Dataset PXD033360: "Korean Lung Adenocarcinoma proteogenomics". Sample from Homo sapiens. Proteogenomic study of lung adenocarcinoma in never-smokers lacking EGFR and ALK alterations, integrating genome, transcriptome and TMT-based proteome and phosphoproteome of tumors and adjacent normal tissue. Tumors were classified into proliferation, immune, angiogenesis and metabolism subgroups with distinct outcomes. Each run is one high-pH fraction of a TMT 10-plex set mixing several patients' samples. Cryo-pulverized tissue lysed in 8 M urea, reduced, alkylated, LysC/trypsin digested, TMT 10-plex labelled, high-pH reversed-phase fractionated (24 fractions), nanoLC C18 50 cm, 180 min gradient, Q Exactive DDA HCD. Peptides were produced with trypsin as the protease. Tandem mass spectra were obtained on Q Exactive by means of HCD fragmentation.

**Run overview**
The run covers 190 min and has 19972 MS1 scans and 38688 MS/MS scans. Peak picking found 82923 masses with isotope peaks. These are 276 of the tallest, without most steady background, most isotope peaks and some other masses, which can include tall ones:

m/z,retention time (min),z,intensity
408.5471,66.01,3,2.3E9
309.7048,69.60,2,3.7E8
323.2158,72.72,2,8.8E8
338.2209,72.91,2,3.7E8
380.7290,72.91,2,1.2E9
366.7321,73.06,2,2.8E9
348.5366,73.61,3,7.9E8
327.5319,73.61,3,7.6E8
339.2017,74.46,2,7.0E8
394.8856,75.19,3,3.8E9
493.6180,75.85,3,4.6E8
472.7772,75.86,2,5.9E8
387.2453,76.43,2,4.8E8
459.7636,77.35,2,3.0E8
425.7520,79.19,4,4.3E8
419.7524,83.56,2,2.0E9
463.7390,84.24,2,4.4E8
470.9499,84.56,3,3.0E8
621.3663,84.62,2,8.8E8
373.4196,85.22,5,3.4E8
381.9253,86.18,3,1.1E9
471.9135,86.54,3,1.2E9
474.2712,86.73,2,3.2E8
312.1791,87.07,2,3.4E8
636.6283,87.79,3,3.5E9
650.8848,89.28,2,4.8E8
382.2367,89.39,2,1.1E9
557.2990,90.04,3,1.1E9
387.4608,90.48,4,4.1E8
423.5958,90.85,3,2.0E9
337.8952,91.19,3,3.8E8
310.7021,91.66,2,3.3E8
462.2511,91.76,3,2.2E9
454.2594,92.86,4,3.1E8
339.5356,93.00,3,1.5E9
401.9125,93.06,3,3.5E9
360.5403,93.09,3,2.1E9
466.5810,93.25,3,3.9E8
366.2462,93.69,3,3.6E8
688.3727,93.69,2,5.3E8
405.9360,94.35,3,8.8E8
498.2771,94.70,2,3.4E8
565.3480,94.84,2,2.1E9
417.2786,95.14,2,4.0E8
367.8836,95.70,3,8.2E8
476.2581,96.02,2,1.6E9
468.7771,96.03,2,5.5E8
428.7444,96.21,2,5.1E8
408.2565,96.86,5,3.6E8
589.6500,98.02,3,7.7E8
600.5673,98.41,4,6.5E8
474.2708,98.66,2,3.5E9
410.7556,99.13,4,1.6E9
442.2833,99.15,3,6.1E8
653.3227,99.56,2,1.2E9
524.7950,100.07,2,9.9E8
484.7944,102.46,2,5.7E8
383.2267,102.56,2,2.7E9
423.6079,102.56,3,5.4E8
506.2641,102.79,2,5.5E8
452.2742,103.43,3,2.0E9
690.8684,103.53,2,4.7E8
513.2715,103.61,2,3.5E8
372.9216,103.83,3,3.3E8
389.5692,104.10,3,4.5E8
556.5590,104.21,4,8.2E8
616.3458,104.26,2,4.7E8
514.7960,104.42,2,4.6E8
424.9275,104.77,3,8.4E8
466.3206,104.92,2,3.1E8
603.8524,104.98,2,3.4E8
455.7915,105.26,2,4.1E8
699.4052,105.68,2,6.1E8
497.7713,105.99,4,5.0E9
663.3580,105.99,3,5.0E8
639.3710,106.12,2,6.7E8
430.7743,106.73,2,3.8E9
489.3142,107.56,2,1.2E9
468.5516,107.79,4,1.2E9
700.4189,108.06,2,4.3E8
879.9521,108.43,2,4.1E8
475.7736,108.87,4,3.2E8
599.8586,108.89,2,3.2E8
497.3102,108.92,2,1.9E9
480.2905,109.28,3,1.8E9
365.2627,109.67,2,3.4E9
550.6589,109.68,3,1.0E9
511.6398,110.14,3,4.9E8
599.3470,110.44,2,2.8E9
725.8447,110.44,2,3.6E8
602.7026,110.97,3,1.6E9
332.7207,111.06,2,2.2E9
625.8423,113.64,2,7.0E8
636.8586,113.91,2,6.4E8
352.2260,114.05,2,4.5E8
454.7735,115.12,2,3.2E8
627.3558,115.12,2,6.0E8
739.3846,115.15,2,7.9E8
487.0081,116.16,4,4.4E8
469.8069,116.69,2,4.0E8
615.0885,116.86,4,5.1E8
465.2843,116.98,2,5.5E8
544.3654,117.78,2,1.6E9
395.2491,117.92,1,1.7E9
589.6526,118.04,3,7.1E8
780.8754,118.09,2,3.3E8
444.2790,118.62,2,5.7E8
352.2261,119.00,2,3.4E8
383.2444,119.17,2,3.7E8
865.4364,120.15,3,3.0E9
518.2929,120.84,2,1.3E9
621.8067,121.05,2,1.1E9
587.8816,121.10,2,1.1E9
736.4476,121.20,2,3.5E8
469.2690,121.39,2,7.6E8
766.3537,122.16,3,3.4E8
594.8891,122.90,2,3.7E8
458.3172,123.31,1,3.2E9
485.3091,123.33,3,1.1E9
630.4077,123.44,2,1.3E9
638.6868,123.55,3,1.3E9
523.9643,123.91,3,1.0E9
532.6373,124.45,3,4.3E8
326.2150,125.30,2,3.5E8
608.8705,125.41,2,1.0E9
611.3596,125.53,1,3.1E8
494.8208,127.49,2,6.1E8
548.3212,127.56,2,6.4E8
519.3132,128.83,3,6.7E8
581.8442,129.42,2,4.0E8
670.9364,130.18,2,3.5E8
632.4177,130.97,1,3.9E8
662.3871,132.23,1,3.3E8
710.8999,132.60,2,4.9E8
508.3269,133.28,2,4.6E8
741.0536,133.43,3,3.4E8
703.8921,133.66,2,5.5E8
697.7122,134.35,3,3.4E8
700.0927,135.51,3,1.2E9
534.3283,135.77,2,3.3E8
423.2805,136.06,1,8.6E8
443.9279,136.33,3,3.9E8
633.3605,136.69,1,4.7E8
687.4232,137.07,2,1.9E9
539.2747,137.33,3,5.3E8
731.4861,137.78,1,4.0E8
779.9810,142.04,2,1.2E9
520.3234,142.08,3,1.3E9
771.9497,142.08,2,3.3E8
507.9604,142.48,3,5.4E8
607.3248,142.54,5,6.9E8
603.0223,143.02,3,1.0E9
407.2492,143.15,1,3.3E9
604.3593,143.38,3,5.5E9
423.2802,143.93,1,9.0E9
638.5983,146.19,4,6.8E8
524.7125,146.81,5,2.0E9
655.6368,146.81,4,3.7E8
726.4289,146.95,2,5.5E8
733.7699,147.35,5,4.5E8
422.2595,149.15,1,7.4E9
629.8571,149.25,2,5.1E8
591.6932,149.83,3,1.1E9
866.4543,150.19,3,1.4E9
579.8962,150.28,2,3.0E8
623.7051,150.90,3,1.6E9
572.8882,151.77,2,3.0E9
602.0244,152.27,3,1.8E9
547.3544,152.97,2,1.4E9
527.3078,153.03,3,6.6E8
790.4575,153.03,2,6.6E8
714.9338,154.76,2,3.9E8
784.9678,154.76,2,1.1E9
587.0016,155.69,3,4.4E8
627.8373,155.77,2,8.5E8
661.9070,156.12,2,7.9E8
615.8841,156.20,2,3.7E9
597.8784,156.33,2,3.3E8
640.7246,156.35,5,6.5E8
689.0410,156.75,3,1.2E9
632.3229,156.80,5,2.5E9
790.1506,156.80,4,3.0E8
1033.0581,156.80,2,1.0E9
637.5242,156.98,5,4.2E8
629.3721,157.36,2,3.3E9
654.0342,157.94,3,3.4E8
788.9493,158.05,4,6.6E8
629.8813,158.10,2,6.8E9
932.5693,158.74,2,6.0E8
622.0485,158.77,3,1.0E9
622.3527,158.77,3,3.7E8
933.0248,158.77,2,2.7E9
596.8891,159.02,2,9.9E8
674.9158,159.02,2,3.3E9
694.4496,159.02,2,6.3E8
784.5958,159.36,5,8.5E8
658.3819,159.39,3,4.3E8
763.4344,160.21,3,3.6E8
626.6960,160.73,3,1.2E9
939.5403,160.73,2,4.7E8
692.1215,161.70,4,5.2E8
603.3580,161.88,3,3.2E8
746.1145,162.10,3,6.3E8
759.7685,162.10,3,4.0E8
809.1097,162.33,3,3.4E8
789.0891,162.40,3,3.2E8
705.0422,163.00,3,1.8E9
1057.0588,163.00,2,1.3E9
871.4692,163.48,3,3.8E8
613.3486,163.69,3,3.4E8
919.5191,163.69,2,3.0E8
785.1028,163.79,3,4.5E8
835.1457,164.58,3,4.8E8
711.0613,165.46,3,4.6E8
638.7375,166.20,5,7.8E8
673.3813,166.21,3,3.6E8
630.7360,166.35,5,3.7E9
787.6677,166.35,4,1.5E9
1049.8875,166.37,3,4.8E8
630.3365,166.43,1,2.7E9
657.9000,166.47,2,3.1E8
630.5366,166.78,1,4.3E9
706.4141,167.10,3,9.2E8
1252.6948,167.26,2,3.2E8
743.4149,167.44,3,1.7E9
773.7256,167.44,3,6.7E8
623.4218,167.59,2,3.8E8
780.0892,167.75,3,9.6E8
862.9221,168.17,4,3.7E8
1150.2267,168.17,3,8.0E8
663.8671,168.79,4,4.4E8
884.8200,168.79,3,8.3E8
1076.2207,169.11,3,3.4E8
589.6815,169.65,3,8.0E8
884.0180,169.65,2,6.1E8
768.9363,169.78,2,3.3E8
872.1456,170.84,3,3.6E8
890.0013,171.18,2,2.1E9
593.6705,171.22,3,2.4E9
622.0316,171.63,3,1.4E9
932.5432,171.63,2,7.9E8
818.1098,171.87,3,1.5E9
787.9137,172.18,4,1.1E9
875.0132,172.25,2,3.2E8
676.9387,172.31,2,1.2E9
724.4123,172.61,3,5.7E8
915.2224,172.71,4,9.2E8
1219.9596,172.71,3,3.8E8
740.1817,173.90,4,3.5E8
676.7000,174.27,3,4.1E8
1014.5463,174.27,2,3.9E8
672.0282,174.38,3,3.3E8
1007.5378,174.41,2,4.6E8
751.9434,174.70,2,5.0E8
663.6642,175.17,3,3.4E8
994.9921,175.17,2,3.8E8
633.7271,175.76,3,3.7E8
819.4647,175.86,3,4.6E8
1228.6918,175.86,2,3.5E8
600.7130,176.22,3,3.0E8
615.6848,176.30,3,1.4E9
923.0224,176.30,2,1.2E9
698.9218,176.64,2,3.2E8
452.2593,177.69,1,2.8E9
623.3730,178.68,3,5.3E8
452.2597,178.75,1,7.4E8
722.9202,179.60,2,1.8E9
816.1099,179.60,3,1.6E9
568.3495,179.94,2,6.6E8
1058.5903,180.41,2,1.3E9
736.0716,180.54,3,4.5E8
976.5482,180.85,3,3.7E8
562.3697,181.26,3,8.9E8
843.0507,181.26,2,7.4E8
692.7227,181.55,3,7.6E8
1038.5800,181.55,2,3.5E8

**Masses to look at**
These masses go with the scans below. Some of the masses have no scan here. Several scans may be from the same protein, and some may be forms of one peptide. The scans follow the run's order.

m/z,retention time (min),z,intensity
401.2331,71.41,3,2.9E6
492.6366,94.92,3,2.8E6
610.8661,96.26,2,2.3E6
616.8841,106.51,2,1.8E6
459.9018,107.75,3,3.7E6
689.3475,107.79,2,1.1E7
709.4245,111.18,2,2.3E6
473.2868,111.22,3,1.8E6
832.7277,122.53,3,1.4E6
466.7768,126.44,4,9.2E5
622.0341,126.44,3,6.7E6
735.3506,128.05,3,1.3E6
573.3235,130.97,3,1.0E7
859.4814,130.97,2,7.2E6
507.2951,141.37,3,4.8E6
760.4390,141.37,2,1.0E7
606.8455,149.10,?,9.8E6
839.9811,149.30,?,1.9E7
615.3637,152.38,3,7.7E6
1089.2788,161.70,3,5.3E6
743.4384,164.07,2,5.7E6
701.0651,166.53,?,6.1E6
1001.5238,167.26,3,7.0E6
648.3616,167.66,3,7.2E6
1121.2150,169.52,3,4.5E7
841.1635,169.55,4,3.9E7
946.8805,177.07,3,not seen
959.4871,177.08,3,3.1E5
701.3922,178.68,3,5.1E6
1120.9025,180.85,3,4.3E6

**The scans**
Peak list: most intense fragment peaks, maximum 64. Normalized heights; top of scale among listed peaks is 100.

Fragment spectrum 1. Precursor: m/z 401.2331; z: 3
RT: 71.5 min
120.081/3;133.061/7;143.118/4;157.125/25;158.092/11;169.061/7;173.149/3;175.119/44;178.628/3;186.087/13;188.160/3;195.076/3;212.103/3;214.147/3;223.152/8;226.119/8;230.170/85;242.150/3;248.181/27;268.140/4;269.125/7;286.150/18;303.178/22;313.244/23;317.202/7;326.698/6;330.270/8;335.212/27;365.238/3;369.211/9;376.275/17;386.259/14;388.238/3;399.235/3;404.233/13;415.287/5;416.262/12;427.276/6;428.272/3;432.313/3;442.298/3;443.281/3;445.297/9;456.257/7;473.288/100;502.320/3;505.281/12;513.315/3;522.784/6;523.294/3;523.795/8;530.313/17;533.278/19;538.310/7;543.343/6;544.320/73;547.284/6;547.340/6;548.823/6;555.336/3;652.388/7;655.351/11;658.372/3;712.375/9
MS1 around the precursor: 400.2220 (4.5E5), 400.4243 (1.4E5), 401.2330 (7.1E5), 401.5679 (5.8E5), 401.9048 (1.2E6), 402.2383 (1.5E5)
Fragment annotation: 473.288 is b2, 230.170 is whole tag, 544.320 is y5, 175.119 is y1, 303.178 is y2, 286.150 is y2-NH3, 530.313 is b3, 186.087 is internal GQ, 505.281 is b8-H2O++, 416.262 is y3, 655.351 is y6-NH3, 158.092 is y1-NH3, 445.297 is a2, 543.343 is internal K[TMT6plex]GQ, 415.287 is internal K[TMT6plex]G, 242.150 is internal LQ, 399.235 is y3-NH3, 658.372 is b4, 502.320 is a3
Rank 1: DK[TMT6plex]GQAGLQR
Conf.: 0.99
Runners-up: n/a

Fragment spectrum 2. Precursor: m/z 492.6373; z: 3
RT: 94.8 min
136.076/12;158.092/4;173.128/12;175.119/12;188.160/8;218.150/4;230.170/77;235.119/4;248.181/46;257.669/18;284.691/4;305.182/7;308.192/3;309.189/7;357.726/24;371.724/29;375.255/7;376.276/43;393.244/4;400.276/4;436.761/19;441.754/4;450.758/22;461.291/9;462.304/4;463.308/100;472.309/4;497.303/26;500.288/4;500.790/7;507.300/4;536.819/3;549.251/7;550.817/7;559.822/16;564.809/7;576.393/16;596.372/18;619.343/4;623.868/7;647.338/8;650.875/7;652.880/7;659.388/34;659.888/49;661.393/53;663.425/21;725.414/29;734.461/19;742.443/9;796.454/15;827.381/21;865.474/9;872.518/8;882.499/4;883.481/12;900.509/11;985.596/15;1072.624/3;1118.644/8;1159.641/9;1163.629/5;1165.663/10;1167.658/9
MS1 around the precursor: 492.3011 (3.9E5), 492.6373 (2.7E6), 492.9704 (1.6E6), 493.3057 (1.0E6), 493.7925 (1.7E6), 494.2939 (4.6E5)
Fragment annotation: 463.308 is y2, 230.170 is whole tag, 376.276 is y1, 725.414 is b4-NH3, 371.724 is b4++, 497.303 is b2-NH3, 450.758 is b6++, 663.425 is y4, 734.461 is y5, 257.669 is b2++, 596.372 is b3-NH3, 576.393 is y3, 796.454 is b5-NH3, 883.481 is b6-NH3, 900.509 is b6, 742.443 is b4, 872.518 is a6, 550.817 is b8++, 441.754 is b6-H2O++, 507.300 is b7++, 882.499 is b6-H2O
Rank 1: [TMT6plex]-QRVEASISK[TMT6plex]
Conf.: 0.99
Runners-up: n/a

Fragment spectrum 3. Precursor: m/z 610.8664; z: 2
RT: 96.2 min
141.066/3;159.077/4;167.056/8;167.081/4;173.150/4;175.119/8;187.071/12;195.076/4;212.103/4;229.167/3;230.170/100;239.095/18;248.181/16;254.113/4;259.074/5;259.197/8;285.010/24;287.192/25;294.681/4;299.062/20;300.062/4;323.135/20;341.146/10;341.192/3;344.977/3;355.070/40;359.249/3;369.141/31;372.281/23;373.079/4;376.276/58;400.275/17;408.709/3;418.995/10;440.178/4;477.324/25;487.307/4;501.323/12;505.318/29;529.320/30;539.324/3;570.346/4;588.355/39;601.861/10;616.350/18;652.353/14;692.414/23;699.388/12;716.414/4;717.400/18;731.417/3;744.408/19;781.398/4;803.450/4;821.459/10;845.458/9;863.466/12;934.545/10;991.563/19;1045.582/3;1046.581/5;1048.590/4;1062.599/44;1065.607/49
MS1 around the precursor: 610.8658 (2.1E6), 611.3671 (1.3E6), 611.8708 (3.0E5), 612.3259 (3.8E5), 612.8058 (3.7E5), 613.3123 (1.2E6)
Fragment annotation: 230.170 is whole tag, 376.276 is y1, 588.355 is y3-NH3, 529.320 is b3, 477.324 is y2, 287.192 is b1, 372.281 is a2, 692.414 is y4, 744.408 is b5, 616.350 is b4, 400.275 is b2, 501.323 is a3, 821.459 is y5, 934.545 is y6, 601.861 is parent-H2O++, 845.458 is b6, 259.197 is a1, 716.414 is a5, 803.450 is y5-H2O, 359.249 is y1-NH3
Rank 1: [TMT6plex]-GLESQTK[TMT6plex]
Conf.: 0.99
Runners-up: n/a

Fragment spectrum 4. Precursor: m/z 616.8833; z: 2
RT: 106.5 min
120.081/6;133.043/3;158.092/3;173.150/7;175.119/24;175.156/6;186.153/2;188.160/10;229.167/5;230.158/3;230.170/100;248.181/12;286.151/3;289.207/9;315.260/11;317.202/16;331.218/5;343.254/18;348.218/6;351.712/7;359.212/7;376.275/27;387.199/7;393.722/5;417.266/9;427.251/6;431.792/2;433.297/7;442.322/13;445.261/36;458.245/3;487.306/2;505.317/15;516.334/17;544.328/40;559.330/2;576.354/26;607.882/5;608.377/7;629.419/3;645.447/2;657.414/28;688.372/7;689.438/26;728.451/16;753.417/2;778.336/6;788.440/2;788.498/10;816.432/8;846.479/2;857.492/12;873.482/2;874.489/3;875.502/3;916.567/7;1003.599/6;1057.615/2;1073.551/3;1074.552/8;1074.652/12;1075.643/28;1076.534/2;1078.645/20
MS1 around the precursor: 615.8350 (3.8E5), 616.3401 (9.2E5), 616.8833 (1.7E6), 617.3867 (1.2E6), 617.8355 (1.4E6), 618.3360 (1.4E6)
Fragment annotation: 230.170 is whole tag, 544.328 is b3, 445.261 is b2, 657.414 is b4, 376.275 is y1, 689.438 is y4, 576.354 is y3, 516.334 is a3, 317.202 is b1, 728.451 is b5, 505.317 is y2, 857.492 is b6, 417.266 is a2, 289.207 is a1, 916.567 is y6, 608.377 is parent-NH3++, 427.251 is b2-H2O, 607.882 is parent-H2O++, 629.419 is a4, 559.330 is y3-NH3, 487.306 is y2-H2O
Rank 1: [TMT6plex]-SQVIAEK[TMT6plex]
Conf.: 0.99
Runners-up: n/a

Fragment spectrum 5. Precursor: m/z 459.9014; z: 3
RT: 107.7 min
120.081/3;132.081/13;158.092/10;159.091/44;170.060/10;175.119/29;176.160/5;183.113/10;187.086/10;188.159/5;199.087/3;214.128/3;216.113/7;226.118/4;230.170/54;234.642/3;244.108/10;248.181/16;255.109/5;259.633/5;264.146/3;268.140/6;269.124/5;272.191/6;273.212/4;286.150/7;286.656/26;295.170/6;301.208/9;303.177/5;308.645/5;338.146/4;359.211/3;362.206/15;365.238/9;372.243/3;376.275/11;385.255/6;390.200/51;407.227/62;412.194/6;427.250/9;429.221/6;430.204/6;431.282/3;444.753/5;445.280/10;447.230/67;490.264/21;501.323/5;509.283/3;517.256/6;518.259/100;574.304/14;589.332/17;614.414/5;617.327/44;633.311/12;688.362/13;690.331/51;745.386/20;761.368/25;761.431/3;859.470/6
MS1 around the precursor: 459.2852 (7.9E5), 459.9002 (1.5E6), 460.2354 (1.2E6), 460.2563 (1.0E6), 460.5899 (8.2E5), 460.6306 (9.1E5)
Fragment annotation: 518.259 is b2, 447.230 is y4, 230.170 is whole tag, 690.331 is y6, 390.200 is b1, 159.091 is W immonium, 617.327 is b3, 175.119 is y1, 761.368 is y7, 490.264 is a2, 745.386 is b5, 589.332 is a3, 362.206 is a1, 688.362 is b4, 633.311 is y5, 244.108 is internal GW, 158.092 is y1-NH3, 216.113 is internal GW-CO, 286.150 is y2-NH3, 430.204 is y4-NH3, 429.221 is y4-H2O, 308.645 is y5-NH3++, 303.177 is y2
Rank 1: [TMT6plex]-C[Carbamidomethyl]QVAGWGSQR
Conf.: 0.99
Runners-up: n/a

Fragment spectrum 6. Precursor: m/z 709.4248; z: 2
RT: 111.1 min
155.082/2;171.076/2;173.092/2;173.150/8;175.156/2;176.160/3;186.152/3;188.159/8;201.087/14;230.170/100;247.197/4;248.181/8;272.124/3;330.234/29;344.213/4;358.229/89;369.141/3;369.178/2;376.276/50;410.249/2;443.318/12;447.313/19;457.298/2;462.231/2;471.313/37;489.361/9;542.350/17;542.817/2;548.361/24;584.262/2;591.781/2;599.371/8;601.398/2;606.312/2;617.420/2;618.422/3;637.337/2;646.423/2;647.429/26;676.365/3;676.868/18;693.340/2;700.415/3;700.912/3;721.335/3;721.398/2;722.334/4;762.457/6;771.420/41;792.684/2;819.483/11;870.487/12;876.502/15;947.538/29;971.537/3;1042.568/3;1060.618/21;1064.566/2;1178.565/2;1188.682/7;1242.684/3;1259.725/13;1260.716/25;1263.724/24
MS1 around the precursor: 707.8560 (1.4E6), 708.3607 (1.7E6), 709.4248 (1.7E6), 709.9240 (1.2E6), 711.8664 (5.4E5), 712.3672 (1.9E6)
Fragment annotation: 230.170 is whole tag, 358.229 is b1, 376.276 is y1, 771.420 is b6, 471.313 is b2, 330.234 is a1, 947.538 is y8, 647.429 is y4, 548.361 is y3, 1060.618 is y9, 447.313 is y2, 542.350 is b3, 876.502 is y7, 443.318 is a2, 870.487 is b7, 819.483 is y6, 599.371 is b4, 762.457 is y5, 971.537 is b8, 1042.568 is b9, 272.124 is internal GDV, 700.912 is parent-NH3++, 700.415 is parent-H2O++, 173.092 is internal TA, 155.082 is internal TA-H2O
Rank 1: [TMT6plex]-QIAGGDVTAK[TMT6plex]
Conf.: 0.99
Runners-up: n/a

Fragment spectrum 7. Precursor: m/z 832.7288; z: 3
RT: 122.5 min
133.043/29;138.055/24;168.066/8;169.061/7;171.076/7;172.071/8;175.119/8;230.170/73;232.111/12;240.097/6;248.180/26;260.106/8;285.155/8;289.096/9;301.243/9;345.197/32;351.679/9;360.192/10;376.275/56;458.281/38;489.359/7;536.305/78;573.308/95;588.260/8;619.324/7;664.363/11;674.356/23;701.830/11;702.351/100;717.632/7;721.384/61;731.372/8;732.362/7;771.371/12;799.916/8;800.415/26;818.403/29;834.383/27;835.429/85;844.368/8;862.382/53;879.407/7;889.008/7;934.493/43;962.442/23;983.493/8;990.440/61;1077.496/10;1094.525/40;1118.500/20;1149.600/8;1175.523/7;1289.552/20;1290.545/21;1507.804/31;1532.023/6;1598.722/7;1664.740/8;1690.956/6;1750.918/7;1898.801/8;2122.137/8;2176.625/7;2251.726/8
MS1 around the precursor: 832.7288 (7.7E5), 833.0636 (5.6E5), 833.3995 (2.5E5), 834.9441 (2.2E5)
Fragment annotation: 702.351 is b4, 573.308 is b3, 835.429 is y5, 536.305 is y2, 230.170 is whole tag, 721.384 is y4, 990.440 is b6, 376.275 is y1, 862.382 is b5, 934.493 is y6, 1094.525 is y7, 458.281 is b2, 345.197 is b1, 818.403 is y5-NH3, 133.043 is C(cam) immonium, 834.383 is a5, 674.356 is a4, 962.442 is y14++, 1290.545 is b9 iso1, 1118.500 is b7, 1289.552 is b9, 232.111 is internal C[Carbamidomethyl]V-CO, 664.363 is y3, 1077.496 is y7-NH3, 289.096 is internal C[Carbamidomethyl]Q, 172.071 is internal GN, 844.368 is b5-H2O, 260.106 is internal C[Carbamidomethyl]V, 285.155 is internal GNL, 1175.523 is b8
Rank 1: [TMT6plex]-DIDEC[Carbamidomethyl]QQGNLC[Carbamidomethyl]VNGQC[Carbamidomethyl]K[TMT6plex]
Conf.: 0.99
Runners-up: n/a

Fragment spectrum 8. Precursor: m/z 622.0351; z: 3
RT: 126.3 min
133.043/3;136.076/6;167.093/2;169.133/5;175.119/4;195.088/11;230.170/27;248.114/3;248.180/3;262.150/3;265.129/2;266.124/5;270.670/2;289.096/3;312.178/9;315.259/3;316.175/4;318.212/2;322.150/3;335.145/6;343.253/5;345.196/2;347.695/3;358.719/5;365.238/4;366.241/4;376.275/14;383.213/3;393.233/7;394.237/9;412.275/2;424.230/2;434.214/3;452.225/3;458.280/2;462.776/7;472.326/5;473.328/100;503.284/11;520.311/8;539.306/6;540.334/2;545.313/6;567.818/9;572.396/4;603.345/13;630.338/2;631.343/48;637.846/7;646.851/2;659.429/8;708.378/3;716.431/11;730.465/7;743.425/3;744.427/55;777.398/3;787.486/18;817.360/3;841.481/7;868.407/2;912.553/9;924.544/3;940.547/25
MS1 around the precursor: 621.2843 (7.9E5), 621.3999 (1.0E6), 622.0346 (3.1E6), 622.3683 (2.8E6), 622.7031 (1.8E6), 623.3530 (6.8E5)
Fragment annotation: 473.328 is y2, 744.427 is b4, 631.343 is b3, 230.170 is whole tag, 940.547 is b6, 787.486 is y6, 376.275 is y1, 503.284 is b2, 195.088 is internal HG, 716.431 is a4, 567.818 is b8++, 912.553 is a6, 659.429 is y4, 462.776 is y7++, 730.465 is y5, 841.481 is b5, 637.846 is b10-H2O++, 539.306 is b7++, 343.253 is b1, 266.124 is internal HGA, 572.396 is y3, 315.259 is a1, 133.043 is C(cam) immonium, 289.096 is internal C[Carbamidomethyl]Q, 924.544 is y7, 646.851 is b10++, 167.093 is internal HG-CO
Rank 1: [TMT6plex]-LC[Carbamidomethyl]QIPVHGASVPK[TMT6plex]
Conf.: 0.99
Runners-up: n/a

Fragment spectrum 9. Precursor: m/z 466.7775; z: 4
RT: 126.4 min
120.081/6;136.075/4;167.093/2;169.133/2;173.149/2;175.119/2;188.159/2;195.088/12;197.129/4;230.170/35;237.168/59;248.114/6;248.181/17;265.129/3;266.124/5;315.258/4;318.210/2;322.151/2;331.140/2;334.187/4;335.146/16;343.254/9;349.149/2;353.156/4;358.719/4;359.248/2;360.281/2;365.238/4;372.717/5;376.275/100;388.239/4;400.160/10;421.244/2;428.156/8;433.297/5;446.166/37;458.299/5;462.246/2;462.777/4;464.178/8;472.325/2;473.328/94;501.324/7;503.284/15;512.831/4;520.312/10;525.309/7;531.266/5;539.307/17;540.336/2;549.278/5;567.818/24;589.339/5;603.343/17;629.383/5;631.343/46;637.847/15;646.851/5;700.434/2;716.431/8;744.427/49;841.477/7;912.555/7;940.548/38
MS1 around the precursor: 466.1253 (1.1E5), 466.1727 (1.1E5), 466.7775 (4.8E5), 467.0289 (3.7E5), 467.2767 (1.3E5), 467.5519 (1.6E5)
Same neutral mass as scan 8, in a different charge state and at about the same time. The peaks in common include scan 8's b5, b6, b7++, b8++, b10++, y1, y2 and y7++.
Fragment annotation: 376.275 is y1, 473.328 is y2, 237.168 is y2++, 744.427 is b4, 631.343 is b3, 940.548 is b6, 230.170 is whole tag, 567.818 is b8++, 539.307 is b7++, 637.847 is b10-H2O++, 503.284 is b2, 195.088 is internal HG, 343.254 is b1, 716.431 is a4, 912.555 is a6, 841.477 is b5, 549.278 is internal PVHGAS, 266.124 is internal HGA, 646.851 is b10++, 315.258 is a1, 462.777 is y7++, 197.129 is internal PV, 353.156 is internal HGAS, 334.187 is internal PVH, 462.246 is internal PVHGA, 169.133 is internal PV-CO, 167.093 is internal HG-CO, 359.248 is y1-NH3
Rank 1: [TMT6plex]-LC[Carbamidomethyl]QIPVHGASVPK[TMT6plex]
Conf.: 0.99
Runners-up: n/a

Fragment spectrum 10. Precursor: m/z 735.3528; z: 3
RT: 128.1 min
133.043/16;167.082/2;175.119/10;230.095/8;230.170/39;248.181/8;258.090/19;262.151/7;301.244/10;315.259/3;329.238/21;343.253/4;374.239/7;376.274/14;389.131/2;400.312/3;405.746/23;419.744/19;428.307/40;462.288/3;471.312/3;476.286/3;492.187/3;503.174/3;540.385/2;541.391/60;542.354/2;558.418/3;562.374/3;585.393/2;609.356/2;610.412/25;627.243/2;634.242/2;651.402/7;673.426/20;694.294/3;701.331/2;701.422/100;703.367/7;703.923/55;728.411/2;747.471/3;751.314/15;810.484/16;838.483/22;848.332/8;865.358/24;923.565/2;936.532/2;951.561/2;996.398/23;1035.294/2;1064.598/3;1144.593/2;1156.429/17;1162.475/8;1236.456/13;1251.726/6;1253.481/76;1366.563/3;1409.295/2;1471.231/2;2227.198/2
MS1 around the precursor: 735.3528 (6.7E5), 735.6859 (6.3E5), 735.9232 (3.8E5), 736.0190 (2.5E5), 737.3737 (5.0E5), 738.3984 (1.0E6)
Fragment annotation: 701.422 is b4, 1253.481 is y11, 541.391 is b3, 428.307 is b2, 230.170 is whole tag, 865.358 is y8, 996.398 is y9, 838.483 is b5, 329.238 is b1, 673.426 is a4, 419.744 is b5++, 258.090 is internal PC[Carbamidomethyl], 1156.429 is y10, 133.043 is C(cam) immonium, 810.484 is a5, 751.314 is y7, 1236.456 is y11-NH3, 175.119 is y1, 301.244 is a1, 230.095 is internal PC[Carbamidomethyl]-CO, 848.332 is y8-NH3, 262.151 is y2, 400.312 is a2, 694.294 is y6, 476.286 is b6++, 1366.563 is y12, 503.174 is internal PC[Carbamidomethyl]MN, 492.187 is y4-NH3, 951.561 is b6, 923.565 is a6, 627.243 is y11++, 389.131 is internal PC[Carbamidomethyl]M
Rank 1: [TMT6plex]-VVIC[Carbamidomethyl]HLPC[Carbamidomethyl]MNGGQC[Carbamidomethyl]SSR
Conf.: 0.99
Runners-up: n/a

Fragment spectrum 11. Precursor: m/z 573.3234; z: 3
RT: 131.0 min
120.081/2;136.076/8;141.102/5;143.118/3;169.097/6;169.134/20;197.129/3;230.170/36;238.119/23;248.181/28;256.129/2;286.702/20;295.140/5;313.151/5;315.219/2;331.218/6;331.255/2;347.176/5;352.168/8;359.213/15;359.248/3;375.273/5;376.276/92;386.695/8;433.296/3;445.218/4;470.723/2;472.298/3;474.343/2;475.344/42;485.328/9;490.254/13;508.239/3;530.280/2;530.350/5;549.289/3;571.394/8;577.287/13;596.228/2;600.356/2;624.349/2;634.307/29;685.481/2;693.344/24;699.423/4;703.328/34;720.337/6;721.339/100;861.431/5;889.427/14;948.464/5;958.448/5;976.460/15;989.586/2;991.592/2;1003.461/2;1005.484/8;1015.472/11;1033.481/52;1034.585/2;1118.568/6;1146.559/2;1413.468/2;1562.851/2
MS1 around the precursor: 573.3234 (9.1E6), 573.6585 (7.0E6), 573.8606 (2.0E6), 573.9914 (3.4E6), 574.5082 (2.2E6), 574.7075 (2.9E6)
Fragment annotation: 721.339 is b5, 376.276 is y1, 1033.481 is b9, 475.344 is y2, 230.170 is whole tag, 703.328 is b5-H2O, 634.307 is b4, 693.344 is a5, 238.119 is internal SPA-H2O, 286.702 is y3++, 169.134 is internal PV-CO, 359.213 is b1, 976.460 is b8, 889.427 is b7, 490.254 is b2, 577.287 is b3, 1015.472 is b9-H2O, 1005.484 is a9, 169.097 is internal PA, 331.218 is a1, 1118.568 is a10, 958.448 is b8-H2O, 861.431 is a7, 141.102 is internal PA-CO, 948.464 is a8, 313.151 is internal GSPA, 549.289 is a3, 197.129 is internal PV, 359.248 is y1-NH3, 256.129 is internal SPA, 1146.559 is b10, 685.481 is y4
Rank 1: [TMT6plex]-EMSGSPASGIPVK[TMT6plex]
Conf.: 0.99
Runners-up: n/a

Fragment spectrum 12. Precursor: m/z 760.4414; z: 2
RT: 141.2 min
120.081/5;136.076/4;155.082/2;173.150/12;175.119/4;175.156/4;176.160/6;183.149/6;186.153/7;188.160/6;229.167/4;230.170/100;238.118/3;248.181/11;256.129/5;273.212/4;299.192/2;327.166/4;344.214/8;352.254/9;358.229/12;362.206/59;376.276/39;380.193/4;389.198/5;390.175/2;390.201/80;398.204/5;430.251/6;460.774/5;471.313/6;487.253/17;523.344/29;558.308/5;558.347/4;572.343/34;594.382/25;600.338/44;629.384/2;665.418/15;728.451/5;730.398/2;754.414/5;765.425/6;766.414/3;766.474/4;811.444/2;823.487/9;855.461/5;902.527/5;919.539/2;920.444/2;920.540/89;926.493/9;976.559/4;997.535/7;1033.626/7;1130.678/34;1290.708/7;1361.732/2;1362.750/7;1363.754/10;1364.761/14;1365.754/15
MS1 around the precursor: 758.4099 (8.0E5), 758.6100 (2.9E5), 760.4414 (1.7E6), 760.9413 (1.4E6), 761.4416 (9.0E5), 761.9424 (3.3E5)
Fragment annotation: 230.170 is whole tag, 920.540 is y7, 390.201 is b1, 362.206 is a1, 600.338 is b3, 376.276 is y1, 1130.678 is y9, 572.343 is a3, 523.344 is y2, 594.382 is y3, 487.253 is b2, 665.418 is y4, 823.487 is y6, 926.493 is b7, 1033.626 is y8, 997.535 is b8, 754.414 is b5, 855.461 is b6, 460.774 is y7++, 256.129 is internal PGT, 398.204 is internal PGTAA, 120.081 is F immonium, 902.527 is y7-H2O, 327.166 is internal PGTA, 766.474 is y5, 238.118 is internal PGT-H2O, 155.082 is internal PG
Rank 1: [TMT6plex]-C[Carbamidomethyl]PLPGTAAFK[TMT6plex]
Conf.: 0.99
Runners-up: n/a

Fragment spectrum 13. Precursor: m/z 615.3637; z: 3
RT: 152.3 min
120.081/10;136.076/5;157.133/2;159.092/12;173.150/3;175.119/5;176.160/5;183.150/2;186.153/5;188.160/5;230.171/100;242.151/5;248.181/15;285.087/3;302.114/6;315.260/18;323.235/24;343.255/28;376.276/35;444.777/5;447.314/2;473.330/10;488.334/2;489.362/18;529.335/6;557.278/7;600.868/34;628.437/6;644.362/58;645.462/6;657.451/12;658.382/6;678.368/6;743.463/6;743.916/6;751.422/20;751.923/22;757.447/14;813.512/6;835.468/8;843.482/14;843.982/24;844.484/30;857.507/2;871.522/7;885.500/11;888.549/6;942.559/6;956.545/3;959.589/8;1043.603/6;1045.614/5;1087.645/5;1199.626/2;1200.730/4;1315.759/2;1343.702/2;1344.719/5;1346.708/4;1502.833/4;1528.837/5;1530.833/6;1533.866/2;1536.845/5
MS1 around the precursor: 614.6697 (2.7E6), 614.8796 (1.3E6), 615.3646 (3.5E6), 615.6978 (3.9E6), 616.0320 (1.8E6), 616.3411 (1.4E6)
Fragment annotation: 230.171 is whole tag, 644.362 is b3, 376.276 is y1, 600.868 is y9++, 343.255 is b1, 323.235 is y3++, 751.923 is y11++ iso1, 751.422 is y11++, 315.260 is a1, 489.362 is y2, 757.447 is b4, 159.092 is W immonium, 885.500 is b5, 959.589 is y7, 871.522 is y6-NH3, 678.368 is b10++, 302.114 is internal WD, 529.335 is b2, 658.382 is y10++, 645.462 is y3, 743.463 is y4-NH3, 942.559 is y7-NH3, 813.512 is y5-H2O, 888.549 is y6, 628.437 is y3-NH3, 1087.645 is y8, 242.151 is internal LQ, 444.777 is y6++, 1200.730 is y9, 956.545 is b6, 1315.759 is y10, 857.507 is a5, 1199.626 is b9
Rank 1: [TMT6plex]-IWDLQAGADRLK[TMT6plex]
Conf.: 0.99
Runners-up: n/a

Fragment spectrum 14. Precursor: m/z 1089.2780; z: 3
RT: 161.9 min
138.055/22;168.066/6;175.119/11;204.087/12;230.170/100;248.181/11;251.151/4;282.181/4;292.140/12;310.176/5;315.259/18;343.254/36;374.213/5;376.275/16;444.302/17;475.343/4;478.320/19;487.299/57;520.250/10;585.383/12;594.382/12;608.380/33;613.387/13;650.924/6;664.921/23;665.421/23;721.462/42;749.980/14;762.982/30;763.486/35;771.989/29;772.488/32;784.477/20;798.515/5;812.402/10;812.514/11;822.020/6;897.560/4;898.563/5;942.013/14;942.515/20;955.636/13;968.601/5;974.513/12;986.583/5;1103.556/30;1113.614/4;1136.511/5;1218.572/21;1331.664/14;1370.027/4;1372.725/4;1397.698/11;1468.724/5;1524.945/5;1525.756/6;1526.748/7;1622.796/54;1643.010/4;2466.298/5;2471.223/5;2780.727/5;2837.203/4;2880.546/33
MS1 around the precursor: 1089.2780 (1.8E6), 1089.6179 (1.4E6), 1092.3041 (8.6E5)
Fragment annotation: 230.170 is whole tag, 487.299 is y4, 1622.796 is y14, 721.462 is b9++, 343.254 is b1, 763.486 is b10-H2O++ iso1, 608.380 is b7++, 772.488 is b10++ iso1, 762.982 is b10-H2O++, 1103.556 is y9, 771.989 is b10++, 665.421 is b8++ iso1, 664.921 is b8++, 1218.572 is y10, 478.320 is b5++, 315.259 is a1, 444.302 is b2, 1331.664 is y11, 955.636 is b5, 613.387 is internal TPGK[TMT6plex], 292.140 is internal PGH, 974.513 is y8, 175.119 is y1, 812.514 is b11-H2O++, 520.250 is internal PGHLD, 1526.748 is y13 iso1, 1525.756 is y13, 1468.724 is y12, 1524.945 is b10-H2O, 898.563 is b13++, 374.213 is y3, 251.151 is internal HL
Rank 1: [TMT6plex]-ITPGK[TMT6plex]PYILTVPGHLDEMQLDIQAR via the M+2 peak
Conf.: 0.99
Runners-up: n/a

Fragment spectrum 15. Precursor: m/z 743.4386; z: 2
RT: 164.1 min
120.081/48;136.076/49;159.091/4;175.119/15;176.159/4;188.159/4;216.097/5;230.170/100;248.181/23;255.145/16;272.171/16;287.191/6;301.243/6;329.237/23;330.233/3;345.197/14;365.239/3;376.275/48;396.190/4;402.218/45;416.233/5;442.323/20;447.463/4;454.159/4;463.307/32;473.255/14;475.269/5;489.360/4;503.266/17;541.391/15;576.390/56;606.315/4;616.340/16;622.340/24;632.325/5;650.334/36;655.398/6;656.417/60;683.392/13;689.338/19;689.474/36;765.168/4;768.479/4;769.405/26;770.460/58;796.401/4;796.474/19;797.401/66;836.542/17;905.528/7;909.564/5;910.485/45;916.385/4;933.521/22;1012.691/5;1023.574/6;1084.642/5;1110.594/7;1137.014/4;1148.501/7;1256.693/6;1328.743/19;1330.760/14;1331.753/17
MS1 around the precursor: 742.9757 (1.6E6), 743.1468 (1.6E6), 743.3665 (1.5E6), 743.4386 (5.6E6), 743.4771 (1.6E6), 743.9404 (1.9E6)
Fragment annotation: 230.170 is whole tag, 797.401 is b5, 576.390 is y3, 120.081 is F immonium, 376.275 is y1, 402.218 is b2, 910.485 is b6, 650.334 is b4, 689.474 is y4, 463.307 is y2, 769.405 is a5, 622.340 is a4, 503.266 is b3, 836.542 is y5, 1110.594 is b8, 1023.574 is b7, 287.191 is b1, 475.269 is a3, 632.325 is b4-H2O, 396.190 is internal TFF
Rank 1: [TMT6plex]-GDTFFIISK[TMT6plex]
Conf.: 0.99
Runners-up: n/a
Apparently also in the isolation window: [TMT6plex]-DAGPLLISLK[TMT6plex], charge 2, m/z 742.97; its peaks: 416.233 is b2, 473.255 is b3, 489.360 is y2, 683.392 is b5, 796.474 is b6, 909.564 is b7, 1012.691 is y7

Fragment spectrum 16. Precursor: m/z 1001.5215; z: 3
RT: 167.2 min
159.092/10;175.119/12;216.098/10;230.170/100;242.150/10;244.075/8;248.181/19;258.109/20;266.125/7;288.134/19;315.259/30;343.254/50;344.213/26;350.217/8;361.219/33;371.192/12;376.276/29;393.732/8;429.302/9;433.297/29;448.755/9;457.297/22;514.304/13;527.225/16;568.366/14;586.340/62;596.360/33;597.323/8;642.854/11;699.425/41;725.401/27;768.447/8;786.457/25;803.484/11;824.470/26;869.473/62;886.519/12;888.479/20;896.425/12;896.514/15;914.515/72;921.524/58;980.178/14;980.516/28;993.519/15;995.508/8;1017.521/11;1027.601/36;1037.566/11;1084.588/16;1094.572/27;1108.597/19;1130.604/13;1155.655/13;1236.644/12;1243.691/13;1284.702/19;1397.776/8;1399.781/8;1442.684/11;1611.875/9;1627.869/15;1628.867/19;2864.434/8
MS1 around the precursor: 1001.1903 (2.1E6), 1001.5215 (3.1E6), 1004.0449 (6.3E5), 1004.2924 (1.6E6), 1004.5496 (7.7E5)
Fragment annotation: 230.170 is whole tag, 914.515 is b6, 586.340 is b3, 921.524 is y6, 699.425 is b4, 1027.601 is b7, 596.360 is y3, 376.276 is y1, 433.297 is y2, 980.516 is parent-CH4SO+++ iso1, 725.401 is y4, 824.470 is y5, 344.213 is b1, 786.457 is b5, 457.297 is b2, 258.109 is internal QE, 1284.702 is b9, 1084.588 is y7, 980.178 is parent-CH4SO+++, 1155.655 is b8, 371.192 is internal IQE, 886.519 is a6, 1442.684 is y10-CH4SO, 216.098 is internal SQ, 242.150 is internal QI, 1611.875 is b12, 429.302 is a2, 1397.776 is b10, 768.447 is b5-H2O, 995.508 is parent-H2O+++
Rank 1: [TMT6plex]-NLELSQIQEIVDC[Carbamidomethyl]M[Oxidation]YPVEYGK[TMT6plex]
Conf.: 0.90
Runners-up: n/a

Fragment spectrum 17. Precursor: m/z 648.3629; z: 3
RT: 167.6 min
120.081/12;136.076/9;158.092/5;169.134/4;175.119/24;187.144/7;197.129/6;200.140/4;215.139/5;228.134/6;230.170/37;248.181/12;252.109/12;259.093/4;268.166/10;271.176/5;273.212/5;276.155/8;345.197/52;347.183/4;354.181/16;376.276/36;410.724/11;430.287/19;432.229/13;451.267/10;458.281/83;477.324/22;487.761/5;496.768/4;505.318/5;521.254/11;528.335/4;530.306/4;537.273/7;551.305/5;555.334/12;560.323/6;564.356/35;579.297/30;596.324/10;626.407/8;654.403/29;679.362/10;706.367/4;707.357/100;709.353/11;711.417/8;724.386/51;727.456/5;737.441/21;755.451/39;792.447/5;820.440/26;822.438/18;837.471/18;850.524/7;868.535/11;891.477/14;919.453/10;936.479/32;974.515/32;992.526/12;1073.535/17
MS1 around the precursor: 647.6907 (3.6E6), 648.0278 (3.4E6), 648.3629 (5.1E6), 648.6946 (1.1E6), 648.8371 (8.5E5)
Fragment annotation: 707.357 is b4, 345.197 is b1, 724.386 is y4, 230.170 is whole tag, 376.276 is y1, 564.356 is y3, 974.515 is b7-H2O, 579.297 is b3, 820.440 is b5, 477.324 is y2, 837.471 is y5, 354.181 is y4-NH3++, 891.477 is b6, 432.229 is b2, 992.526 is b7, 120.081 is F immonium, 410.724 is y5-NH3++, 679.362 is a4, 187.144 is internal TL-CO, 197.129 is internal TL-H2O, 551.305 is a3, 215.139 is internal TL, 792.447 is a5
Rank 1: [TMT6plex]-DSFQIATLIC[Carbamidomethyl]STK[TMT6plex] via the M+1 peak
Conf.: 0.99
Runners-up: n/a

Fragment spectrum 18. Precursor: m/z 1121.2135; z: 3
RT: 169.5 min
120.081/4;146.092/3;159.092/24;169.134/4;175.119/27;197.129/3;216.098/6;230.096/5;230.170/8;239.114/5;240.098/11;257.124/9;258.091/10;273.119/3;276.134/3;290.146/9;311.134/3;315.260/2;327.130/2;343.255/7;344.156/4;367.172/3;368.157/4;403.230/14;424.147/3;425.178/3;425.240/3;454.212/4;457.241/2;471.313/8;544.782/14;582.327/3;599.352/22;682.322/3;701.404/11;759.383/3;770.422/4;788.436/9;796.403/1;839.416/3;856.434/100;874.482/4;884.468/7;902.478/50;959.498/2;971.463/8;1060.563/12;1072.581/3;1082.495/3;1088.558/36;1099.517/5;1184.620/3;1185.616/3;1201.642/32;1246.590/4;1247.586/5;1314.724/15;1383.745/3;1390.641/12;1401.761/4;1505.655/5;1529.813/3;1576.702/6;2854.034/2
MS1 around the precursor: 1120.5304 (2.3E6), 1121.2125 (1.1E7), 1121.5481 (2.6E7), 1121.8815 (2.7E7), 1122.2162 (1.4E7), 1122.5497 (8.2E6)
Fragment annotation: 856.434 is y7, 902.478 is b6, 1088.558 is b7, 1201.642 is b8, 175.119 is y1, 159.092 is W immonium, 599.352 is y5, 1314.724 is b9, 403.230 is y3, 1390.641 is y12, 1060.563 is a7, 701.404 is b4, 258.091 is internal PC[Carbamidomethyl], 257.124 is internal QQ, 788.436 is b5, 290.146 is y2, 471.313 is b2, 971.463 is y8, 230.170 is whole tag, 884.468 is b6-H2O, 343.255 is b1, 216.098 is internal SQ, 1576.702 is y14, 1099.517 is y9, 1247.586 is y10 iso1, 230.096 is internal PC[Carbamidomethyl]-CO, 1246.590 is y10, 120.081 is F immonium, 874.482 is a6, 344.156 is internal SQQ, 454.212 is internal PC[Carbamidomethyl]PV, 770.422 is b5-H2O, 169.134 is internal PV-CO, 1401.761 is b10, 425.240 is internal PVLD, 197.129 is internal PV, 1185.616 is b8-NH3 iso1, 582.327 is y5-NH3, 1184.620 is b8-NH3, 276.134 is internal FQ, 682.322 is internal PC[Carbamidomethyl]PVLD, 1082.495 is y9-NH3, 1383.745 is b10-H2O, 1529.813 is b11, 759.383 is y6, 273.119 is y2-NH3, 315.260 is a1, 457.241 is internal LSQQ
Rank 1: [TMT6plex]-LQETSNWLLSQQQADGSFQDPC[Carbamidomethyl]PVLDR
Conf.: 0.99
Runners-up: n/a

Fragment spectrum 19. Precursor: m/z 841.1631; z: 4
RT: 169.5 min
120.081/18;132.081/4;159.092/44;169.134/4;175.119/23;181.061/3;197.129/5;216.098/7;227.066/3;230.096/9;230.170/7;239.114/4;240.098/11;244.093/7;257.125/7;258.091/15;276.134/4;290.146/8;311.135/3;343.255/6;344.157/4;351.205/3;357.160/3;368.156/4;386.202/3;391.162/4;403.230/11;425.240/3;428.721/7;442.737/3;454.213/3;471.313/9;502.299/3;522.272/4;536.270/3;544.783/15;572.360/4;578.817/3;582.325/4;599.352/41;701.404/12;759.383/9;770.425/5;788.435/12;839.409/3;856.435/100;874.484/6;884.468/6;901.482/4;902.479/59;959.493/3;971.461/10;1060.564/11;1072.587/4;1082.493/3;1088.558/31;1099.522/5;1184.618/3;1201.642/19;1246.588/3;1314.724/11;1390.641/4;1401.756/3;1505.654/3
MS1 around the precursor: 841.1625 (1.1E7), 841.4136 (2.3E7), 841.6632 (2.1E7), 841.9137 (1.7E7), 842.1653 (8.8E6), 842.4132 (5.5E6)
Same neutral mass as scan 18, at another charge and at about the same time. Recurring here: that scan's y3, y5, y6, y7, y8, y9, y10 and y12.
Fragment annotation: 856.435 is y7, 902.479 is b6, 159.092 is W immonium, 599.352 is y5, 1088.558 is b7, 175.119 is y1, 1201.642 is b8, 120.081 is F immonium, 258.091 is internal PC[Carbamidomethyl], 788.435 is b5, 701.404 is b4, 1060.564 is a7, 403.230 is y3, 1314.724 is b9, 971.461 is y8, 230.096 is internal PC[Carbamidomethyl]-CO, 759.383 is y6, 471.313 is b2, 290.146 is y2, 216.098 is internal SQ, 257.125 is internal QQ, 244.093 is internal QD, 230.170 is whole tag, 428.721 is y7++, 884.468 is b6-H2O, 874.484 is a6, 343.255 is b1, 770.425 is b5-H2O, 1099.522 is y9, 197.129 is internal PV, 169.134 is internal PV-CO, 582.325 is y5-NH3, 391.162 is internal FQD, 276.134 is internal FQ, 572.360 is a3, 1390.641 is y12, 344.157 is internal SQQ, 1246.588 is y10, 502.299 is y4, 454.213 is internal PC[Carbamidomethyl]PV, 425.240 is internal PVLD, 1184.618 is b8-NH3, 839.409 is y7-NH3, 386.202 is y3-NH3, 357.160 is internal C[Carbamidomethyl]PV, 1401.756 is b10, 1082.493 is y9-NH3
Rank 1: [TMT6plex]-LQETSNWLLSQQQADGSFQDPC[Carbamidomethyl]PVLDR
Conf.: 0.99
Runners-up: n/a

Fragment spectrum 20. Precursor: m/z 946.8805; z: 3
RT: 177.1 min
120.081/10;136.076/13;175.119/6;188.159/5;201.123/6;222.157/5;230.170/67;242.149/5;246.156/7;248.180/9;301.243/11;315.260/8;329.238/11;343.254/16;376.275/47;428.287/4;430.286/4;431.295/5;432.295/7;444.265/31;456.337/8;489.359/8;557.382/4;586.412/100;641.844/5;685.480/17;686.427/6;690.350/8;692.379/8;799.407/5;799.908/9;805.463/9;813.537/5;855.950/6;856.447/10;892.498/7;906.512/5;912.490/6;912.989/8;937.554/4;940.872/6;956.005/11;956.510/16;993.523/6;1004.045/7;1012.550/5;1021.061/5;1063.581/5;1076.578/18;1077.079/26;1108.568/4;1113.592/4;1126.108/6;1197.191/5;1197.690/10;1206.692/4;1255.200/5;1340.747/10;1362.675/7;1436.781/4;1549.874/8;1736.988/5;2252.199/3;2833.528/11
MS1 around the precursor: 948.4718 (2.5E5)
Fragment annotation: 586.412 is y3, 230.170 is whole tag, 376.275 is y1, 444.265 is b2, 1077.079 is b17++ iso1, 1076.578 is b17++, 685.480 is y4, 956.510 is b15++ iso1, 301.243 is a1, 956.005 is b15++, 329.238 is b1, 1197.690 is y19++ iso1, 120.081 is F immonium, 856.447 is b13++ iso1, 805.463 is b5, 799.908 is b12++ iso1, 912.989 is b14++ iso1, 692.379 is b4, 690.350 is b10++, 489.359 is y2, 892.498 is b6, 1362.675 is b10-NH3, 912.490 is b14++, 1126.108 is b18++, 201.123 is internal LS, 855.950 is b13++, 1197.191 is y19++, 242.149 is internal LQ, 799.407 is b12++, 1012.550 is b16++, 813.537 is y5, 1108.568 is b8
Rank 1: [TMT6plex]-VDFTLSSERDFALLSLQVPLK[TMT6plex] via the M+2 peak
Conf.: 0.99
Runners-up: n/a

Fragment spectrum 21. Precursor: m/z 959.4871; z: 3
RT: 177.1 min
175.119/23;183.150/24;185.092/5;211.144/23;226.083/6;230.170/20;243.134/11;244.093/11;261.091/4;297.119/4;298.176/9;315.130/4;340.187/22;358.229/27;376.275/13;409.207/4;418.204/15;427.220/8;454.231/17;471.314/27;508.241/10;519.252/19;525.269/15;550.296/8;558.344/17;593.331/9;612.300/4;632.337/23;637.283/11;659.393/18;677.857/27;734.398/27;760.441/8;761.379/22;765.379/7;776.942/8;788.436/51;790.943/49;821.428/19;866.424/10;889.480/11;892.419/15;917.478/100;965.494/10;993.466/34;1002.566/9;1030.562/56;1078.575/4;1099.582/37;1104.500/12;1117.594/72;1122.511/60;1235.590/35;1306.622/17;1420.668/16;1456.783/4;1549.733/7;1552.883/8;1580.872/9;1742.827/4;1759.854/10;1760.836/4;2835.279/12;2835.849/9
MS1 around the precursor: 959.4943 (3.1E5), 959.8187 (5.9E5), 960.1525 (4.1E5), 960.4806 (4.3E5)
Fragment annotation: 917.478 is b6, 1117.594 is b8, 1122.511 is y9, 1030.562 is b7, 788.436 is b5, 1099.582 is b8-H2O, 1235.590 is y10, 993.466 is y8, 358.229 is b1, 471.314 is b2, 183.150 is internal PL-CO, 632.337 is y5, 211.144 is internal PL, 175.119 is y1, 761.379 is y6, 340.187 is internal PLE, 230.170 is whole tag, 519.252 is y4, 659.393 is b4, 558.344 is b3, 454.231 is internal PLEN, 1306.622 is y11, 1420.668 is y12, 525.269 is internal PLENA, 418.204 is y3, 892.419 is y7, 1104.500 is y9-H2O, 889.480 is a6, 243.134 is internal EI, 244.093 is internal EN, 1759.854 is y15, 1002.566 is a7, 298.176 is internal ISP, 760.441 is a5, 427.220 is internal EISP, 226.083 is internal EN-H2O, 185.092 is internal SP, 297.119 is internal ENA-H2O, 1742.827 is y15-NH3, 315.130 is internal ENA, 1456.783 is b11, 261.091 is internal ME
Rank 1: [TMT6plex]-QISTEEISPLENAIETMELTNER
Conf.: 0.99
Runners-up: n/a

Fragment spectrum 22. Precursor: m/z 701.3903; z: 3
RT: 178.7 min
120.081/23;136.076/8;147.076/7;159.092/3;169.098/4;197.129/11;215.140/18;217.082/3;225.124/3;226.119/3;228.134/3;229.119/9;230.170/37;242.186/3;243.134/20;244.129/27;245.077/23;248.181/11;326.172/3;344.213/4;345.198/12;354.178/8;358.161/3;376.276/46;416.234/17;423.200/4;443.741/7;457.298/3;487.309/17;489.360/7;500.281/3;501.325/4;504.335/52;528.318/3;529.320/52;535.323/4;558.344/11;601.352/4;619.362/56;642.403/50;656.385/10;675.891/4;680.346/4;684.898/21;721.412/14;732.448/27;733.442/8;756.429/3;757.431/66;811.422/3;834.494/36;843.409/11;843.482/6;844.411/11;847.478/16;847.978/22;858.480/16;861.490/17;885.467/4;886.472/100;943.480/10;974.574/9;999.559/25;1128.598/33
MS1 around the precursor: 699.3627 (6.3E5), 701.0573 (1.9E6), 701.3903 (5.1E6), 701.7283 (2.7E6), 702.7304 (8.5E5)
Fragment annotation: 886.472 is b6, 757.431 is b5, 619.362 is y3, 504.335 is y2, 529.320 is b3, 642.403 is b4, 376.276 is y1, 230.170 is whole tag, 1128.598 is b8, 732.448 is y4, 999.559 is b7, 245.077 is internal DE, 243.134 is internal EL, 215.140 is internal EL-CO, 487.309 is y2-NH3, 416.234 is b2, 861.490 is y5, 858.480 is a6, 345.198 is b1, 229.119 is internal ID, 974.574 is y6, 843.482 is y5-H2O, 601.352 is y3-H2O, 501.325 is a3, 217.082 is internal DE-CO, 225.124 is internal EL-H2O, 358.161 is internal IDE
Rank 1: [TMT6plex]-DALIDELELELDQK[TMT6plex]
Conf.: 0.99
Runners-up: n/a

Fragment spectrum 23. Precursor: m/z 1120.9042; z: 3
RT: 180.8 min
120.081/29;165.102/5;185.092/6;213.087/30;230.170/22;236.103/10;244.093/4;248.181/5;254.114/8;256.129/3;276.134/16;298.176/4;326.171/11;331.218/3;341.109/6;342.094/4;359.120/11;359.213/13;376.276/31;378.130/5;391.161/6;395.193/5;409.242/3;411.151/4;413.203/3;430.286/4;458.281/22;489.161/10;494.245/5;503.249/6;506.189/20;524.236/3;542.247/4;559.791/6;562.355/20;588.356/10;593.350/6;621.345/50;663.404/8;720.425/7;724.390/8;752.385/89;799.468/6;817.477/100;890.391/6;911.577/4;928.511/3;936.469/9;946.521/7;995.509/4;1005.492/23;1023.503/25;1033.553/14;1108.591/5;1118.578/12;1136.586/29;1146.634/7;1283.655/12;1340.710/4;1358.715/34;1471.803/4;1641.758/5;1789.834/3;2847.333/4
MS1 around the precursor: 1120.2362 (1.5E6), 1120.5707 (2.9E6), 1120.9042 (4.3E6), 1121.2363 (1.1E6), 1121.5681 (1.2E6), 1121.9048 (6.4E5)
Fragment annotation: 817.477 is y5, 752.385 is b4, 621.345 is b3, 1358.715 is y10, 376.276 is y1, 213.087 is internal PD, 1136.586 is b8, 120.081 is F immonium, 1023.503 is b7, 1005.492 is b7-H2O, 230.170 is whole tag, 458.281 is b2, 506.189 is internal FQDD, 562.355 is y2, 276.134 is internal FQ, 1033.553 is y7, 359.213 is b1, 1283.655 is b9, 1118.578 is b8-H2O, 326.171 is internal IPD, 359.120 is internal QDD, 936.469 is b6, 724.390 is a4, 663.404 is y3, 720.425 is y4, 1146.634 is y8, 946.521 is y6, 391.161 is internal FQD, 593.350 is a3, 185.092 is internal PS, 799.468 is y5-H2O, 1641.758 is b12, 378.130 is internal DDF, 1108.591 is a8, 1471.803 is y11, 430.286 is a2, 542.247 is internal PDISE, 1340.710 is y10-H2O, 244.093 is internal QD, 995.509 is a7, 928.511 is y6-H2O, 409.242 is y5++, 413.203 is internal PDIS, 331.218 is a1, 256.129 is internal PGT
Rank 1: [TMT6plex]-EVYMPSSIFQDDFVIPDISEPGTWK[TMT6plex] via the M+2 peak
Conf.: 0.99
Runners-up: n/a

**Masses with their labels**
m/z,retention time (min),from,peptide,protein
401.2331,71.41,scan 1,DK[TMT6plex]GQAGLQR,C4A (or a close relative)
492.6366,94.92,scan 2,[TMT6plex]-QRVEASISK[TMT6plex],C4A (or a close relative)
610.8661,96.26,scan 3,[TMT6plex]-GLESQTK[TMT6plex],C4A (or a close relative)
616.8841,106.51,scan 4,[TMT6plex]-SQVIAEK[TMT6plex],DOCK5
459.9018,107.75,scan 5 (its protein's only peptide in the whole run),[TMT6plex]-C[Carbamidomethyl]QVAGWGSQR,AZU1 (rests on one peptide)
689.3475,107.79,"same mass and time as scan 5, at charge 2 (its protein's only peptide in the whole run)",[TMT6plex]-C[Carbamidomethyl]QVAGWGSQR,AZU1 (rests on one peptide)
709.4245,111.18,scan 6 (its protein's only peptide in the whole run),[TMT6plex]-QIAGGDVTAK[TMT6plex],INTS3 (rests on one peptide)
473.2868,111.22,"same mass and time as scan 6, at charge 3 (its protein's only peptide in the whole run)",[TMT6plex]-QIAGGDVTAK[TMT6plex],INTS3 (rests on one peptide)
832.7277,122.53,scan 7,[TMT6plex]-DIDEC[Carbamidomethyl]QQGNLC[Carbamidomethyl]VNGQC[Carbamidomethyl]K[TMT6plex],LTBP1
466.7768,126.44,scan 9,[TMT6plex]-LC[Carbamidomethyl]QIPVHGASVPK[TMT6plex],LTBP1
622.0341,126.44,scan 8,[TMT6plex]-LC[Carbamidomethyl]QIPVHGASVPK[TMT6plex],LTBP1
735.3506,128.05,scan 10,[TMT6plex]-VVIC[Carbamidomethyl]HLPC[Carbamidomethyl]MNGGQC[Carbamidomethyl]SSR,LTBP1
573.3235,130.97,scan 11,[TMT6plex]-EMSGSPASGIPVK[TMT6plex],C4A (or a close relative)
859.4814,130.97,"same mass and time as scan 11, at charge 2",[TMT6plex]-EMSGSPASGIPVK[TMT6plex],C4A (or a close relative)
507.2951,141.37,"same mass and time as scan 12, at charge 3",[TMT6plex]-C[Carbamidomethyl]PLPGTAAFK[TMT6plex],LTBP1
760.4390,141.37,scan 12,[TMT6plex]-C[Carbamidomethyl]PLPGTAAFK[TMT6plex],LTBP1
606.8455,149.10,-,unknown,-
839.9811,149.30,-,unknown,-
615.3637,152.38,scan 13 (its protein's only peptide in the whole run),[TMT6plex]-IWDLQAGADRLK[TMT6plex],CORO7 (or a close relative) (rests on one peptide)
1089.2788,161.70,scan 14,[TMT6plex]-ITPGK[TMT6plex]PYILTVPGHLDEMQLDIQAR via the M+2 peak,C4A (or a close relative)
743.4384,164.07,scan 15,[TMT6plex]-GDTFFIISK[TMT6plex],PRKG1 (or a close relative)
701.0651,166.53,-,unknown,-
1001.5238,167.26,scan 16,[TMT6plex]-NLELSQIQEIVDC[Carbamidomethyl]M[Oxidation]YPVEYGK[TMT6plex],PRKG1 (or a close relative)
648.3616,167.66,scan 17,[TMT6plex]-DSFQIATLIC[Carbamidomethyl]STK[TMT6plex] via the M+1 peak,DOCK5
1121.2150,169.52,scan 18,[TMT6plex]-LQETSNWLLSQQQADGSFQDPC[Carbamidomethyl]PVLDR,C4A
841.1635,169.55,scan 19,[TMT6plex]-LQETSNWLLSQQQADGSFQDPC[Carbamidomethyl]PVLDR,C4A
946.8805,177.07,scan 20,[TMT6plex]-VDFTLSSERDFALLSLQVPLK[TMT6plex] via the M+2 peak,C4A (or a close relative)
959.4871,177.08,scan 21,[TMT6plex]-QISTEEISPLENAIETMELTNER,DOCK5
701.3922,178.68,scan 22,[TMT6plex]-DALIDELELELDQK[TMT6plex],PRKG1
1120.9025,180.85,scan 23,[TMT6plex]-EVYMPSSIFQDDFVIPDISEPGTWK[TMT6plex] via the M+2 peak,C4A (or a close relative)

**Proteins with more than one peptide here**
- Scans 1, 2, 3, 11, 14, 18, 19, 20 and 23: 8 peptides of Complement C4-A (C4A, P0C0L4). These scans cover residues 72-92, 190-214, 245-269, 298-304, 392-404, 748-756, 1100-1126 and 1166-1174 of its 1744 residues. 7 of the peptides could also come from a close relative.
- Scans 4, 17 and 21: 3 peptides of Dedicator of cytokinesis protein 5 (DOCK5, Q9H7D0). These scans cover residues 618-630, 1506-1528 and 1742-1748 of its 1870 residues.
- Scans 7, 8, 9, 10 and 12: 4 peptides of Latent-transforming growth factor beta-binding protein 1 (LTBP1, Q14766). These scans cover residues 400-416, 429-441, 717-726 and 1079-1095 of its 1721 residues.
- Scans 15, 16 and 22: 3 peptides of Isoform Beta of cGMP-dependent protein kinase 1 (PRKG1, Q13976-2). These scans cover residues 22-35, 121-141 and 270-278 of its 686 residues. 2 of the peptides could also come from a close relative.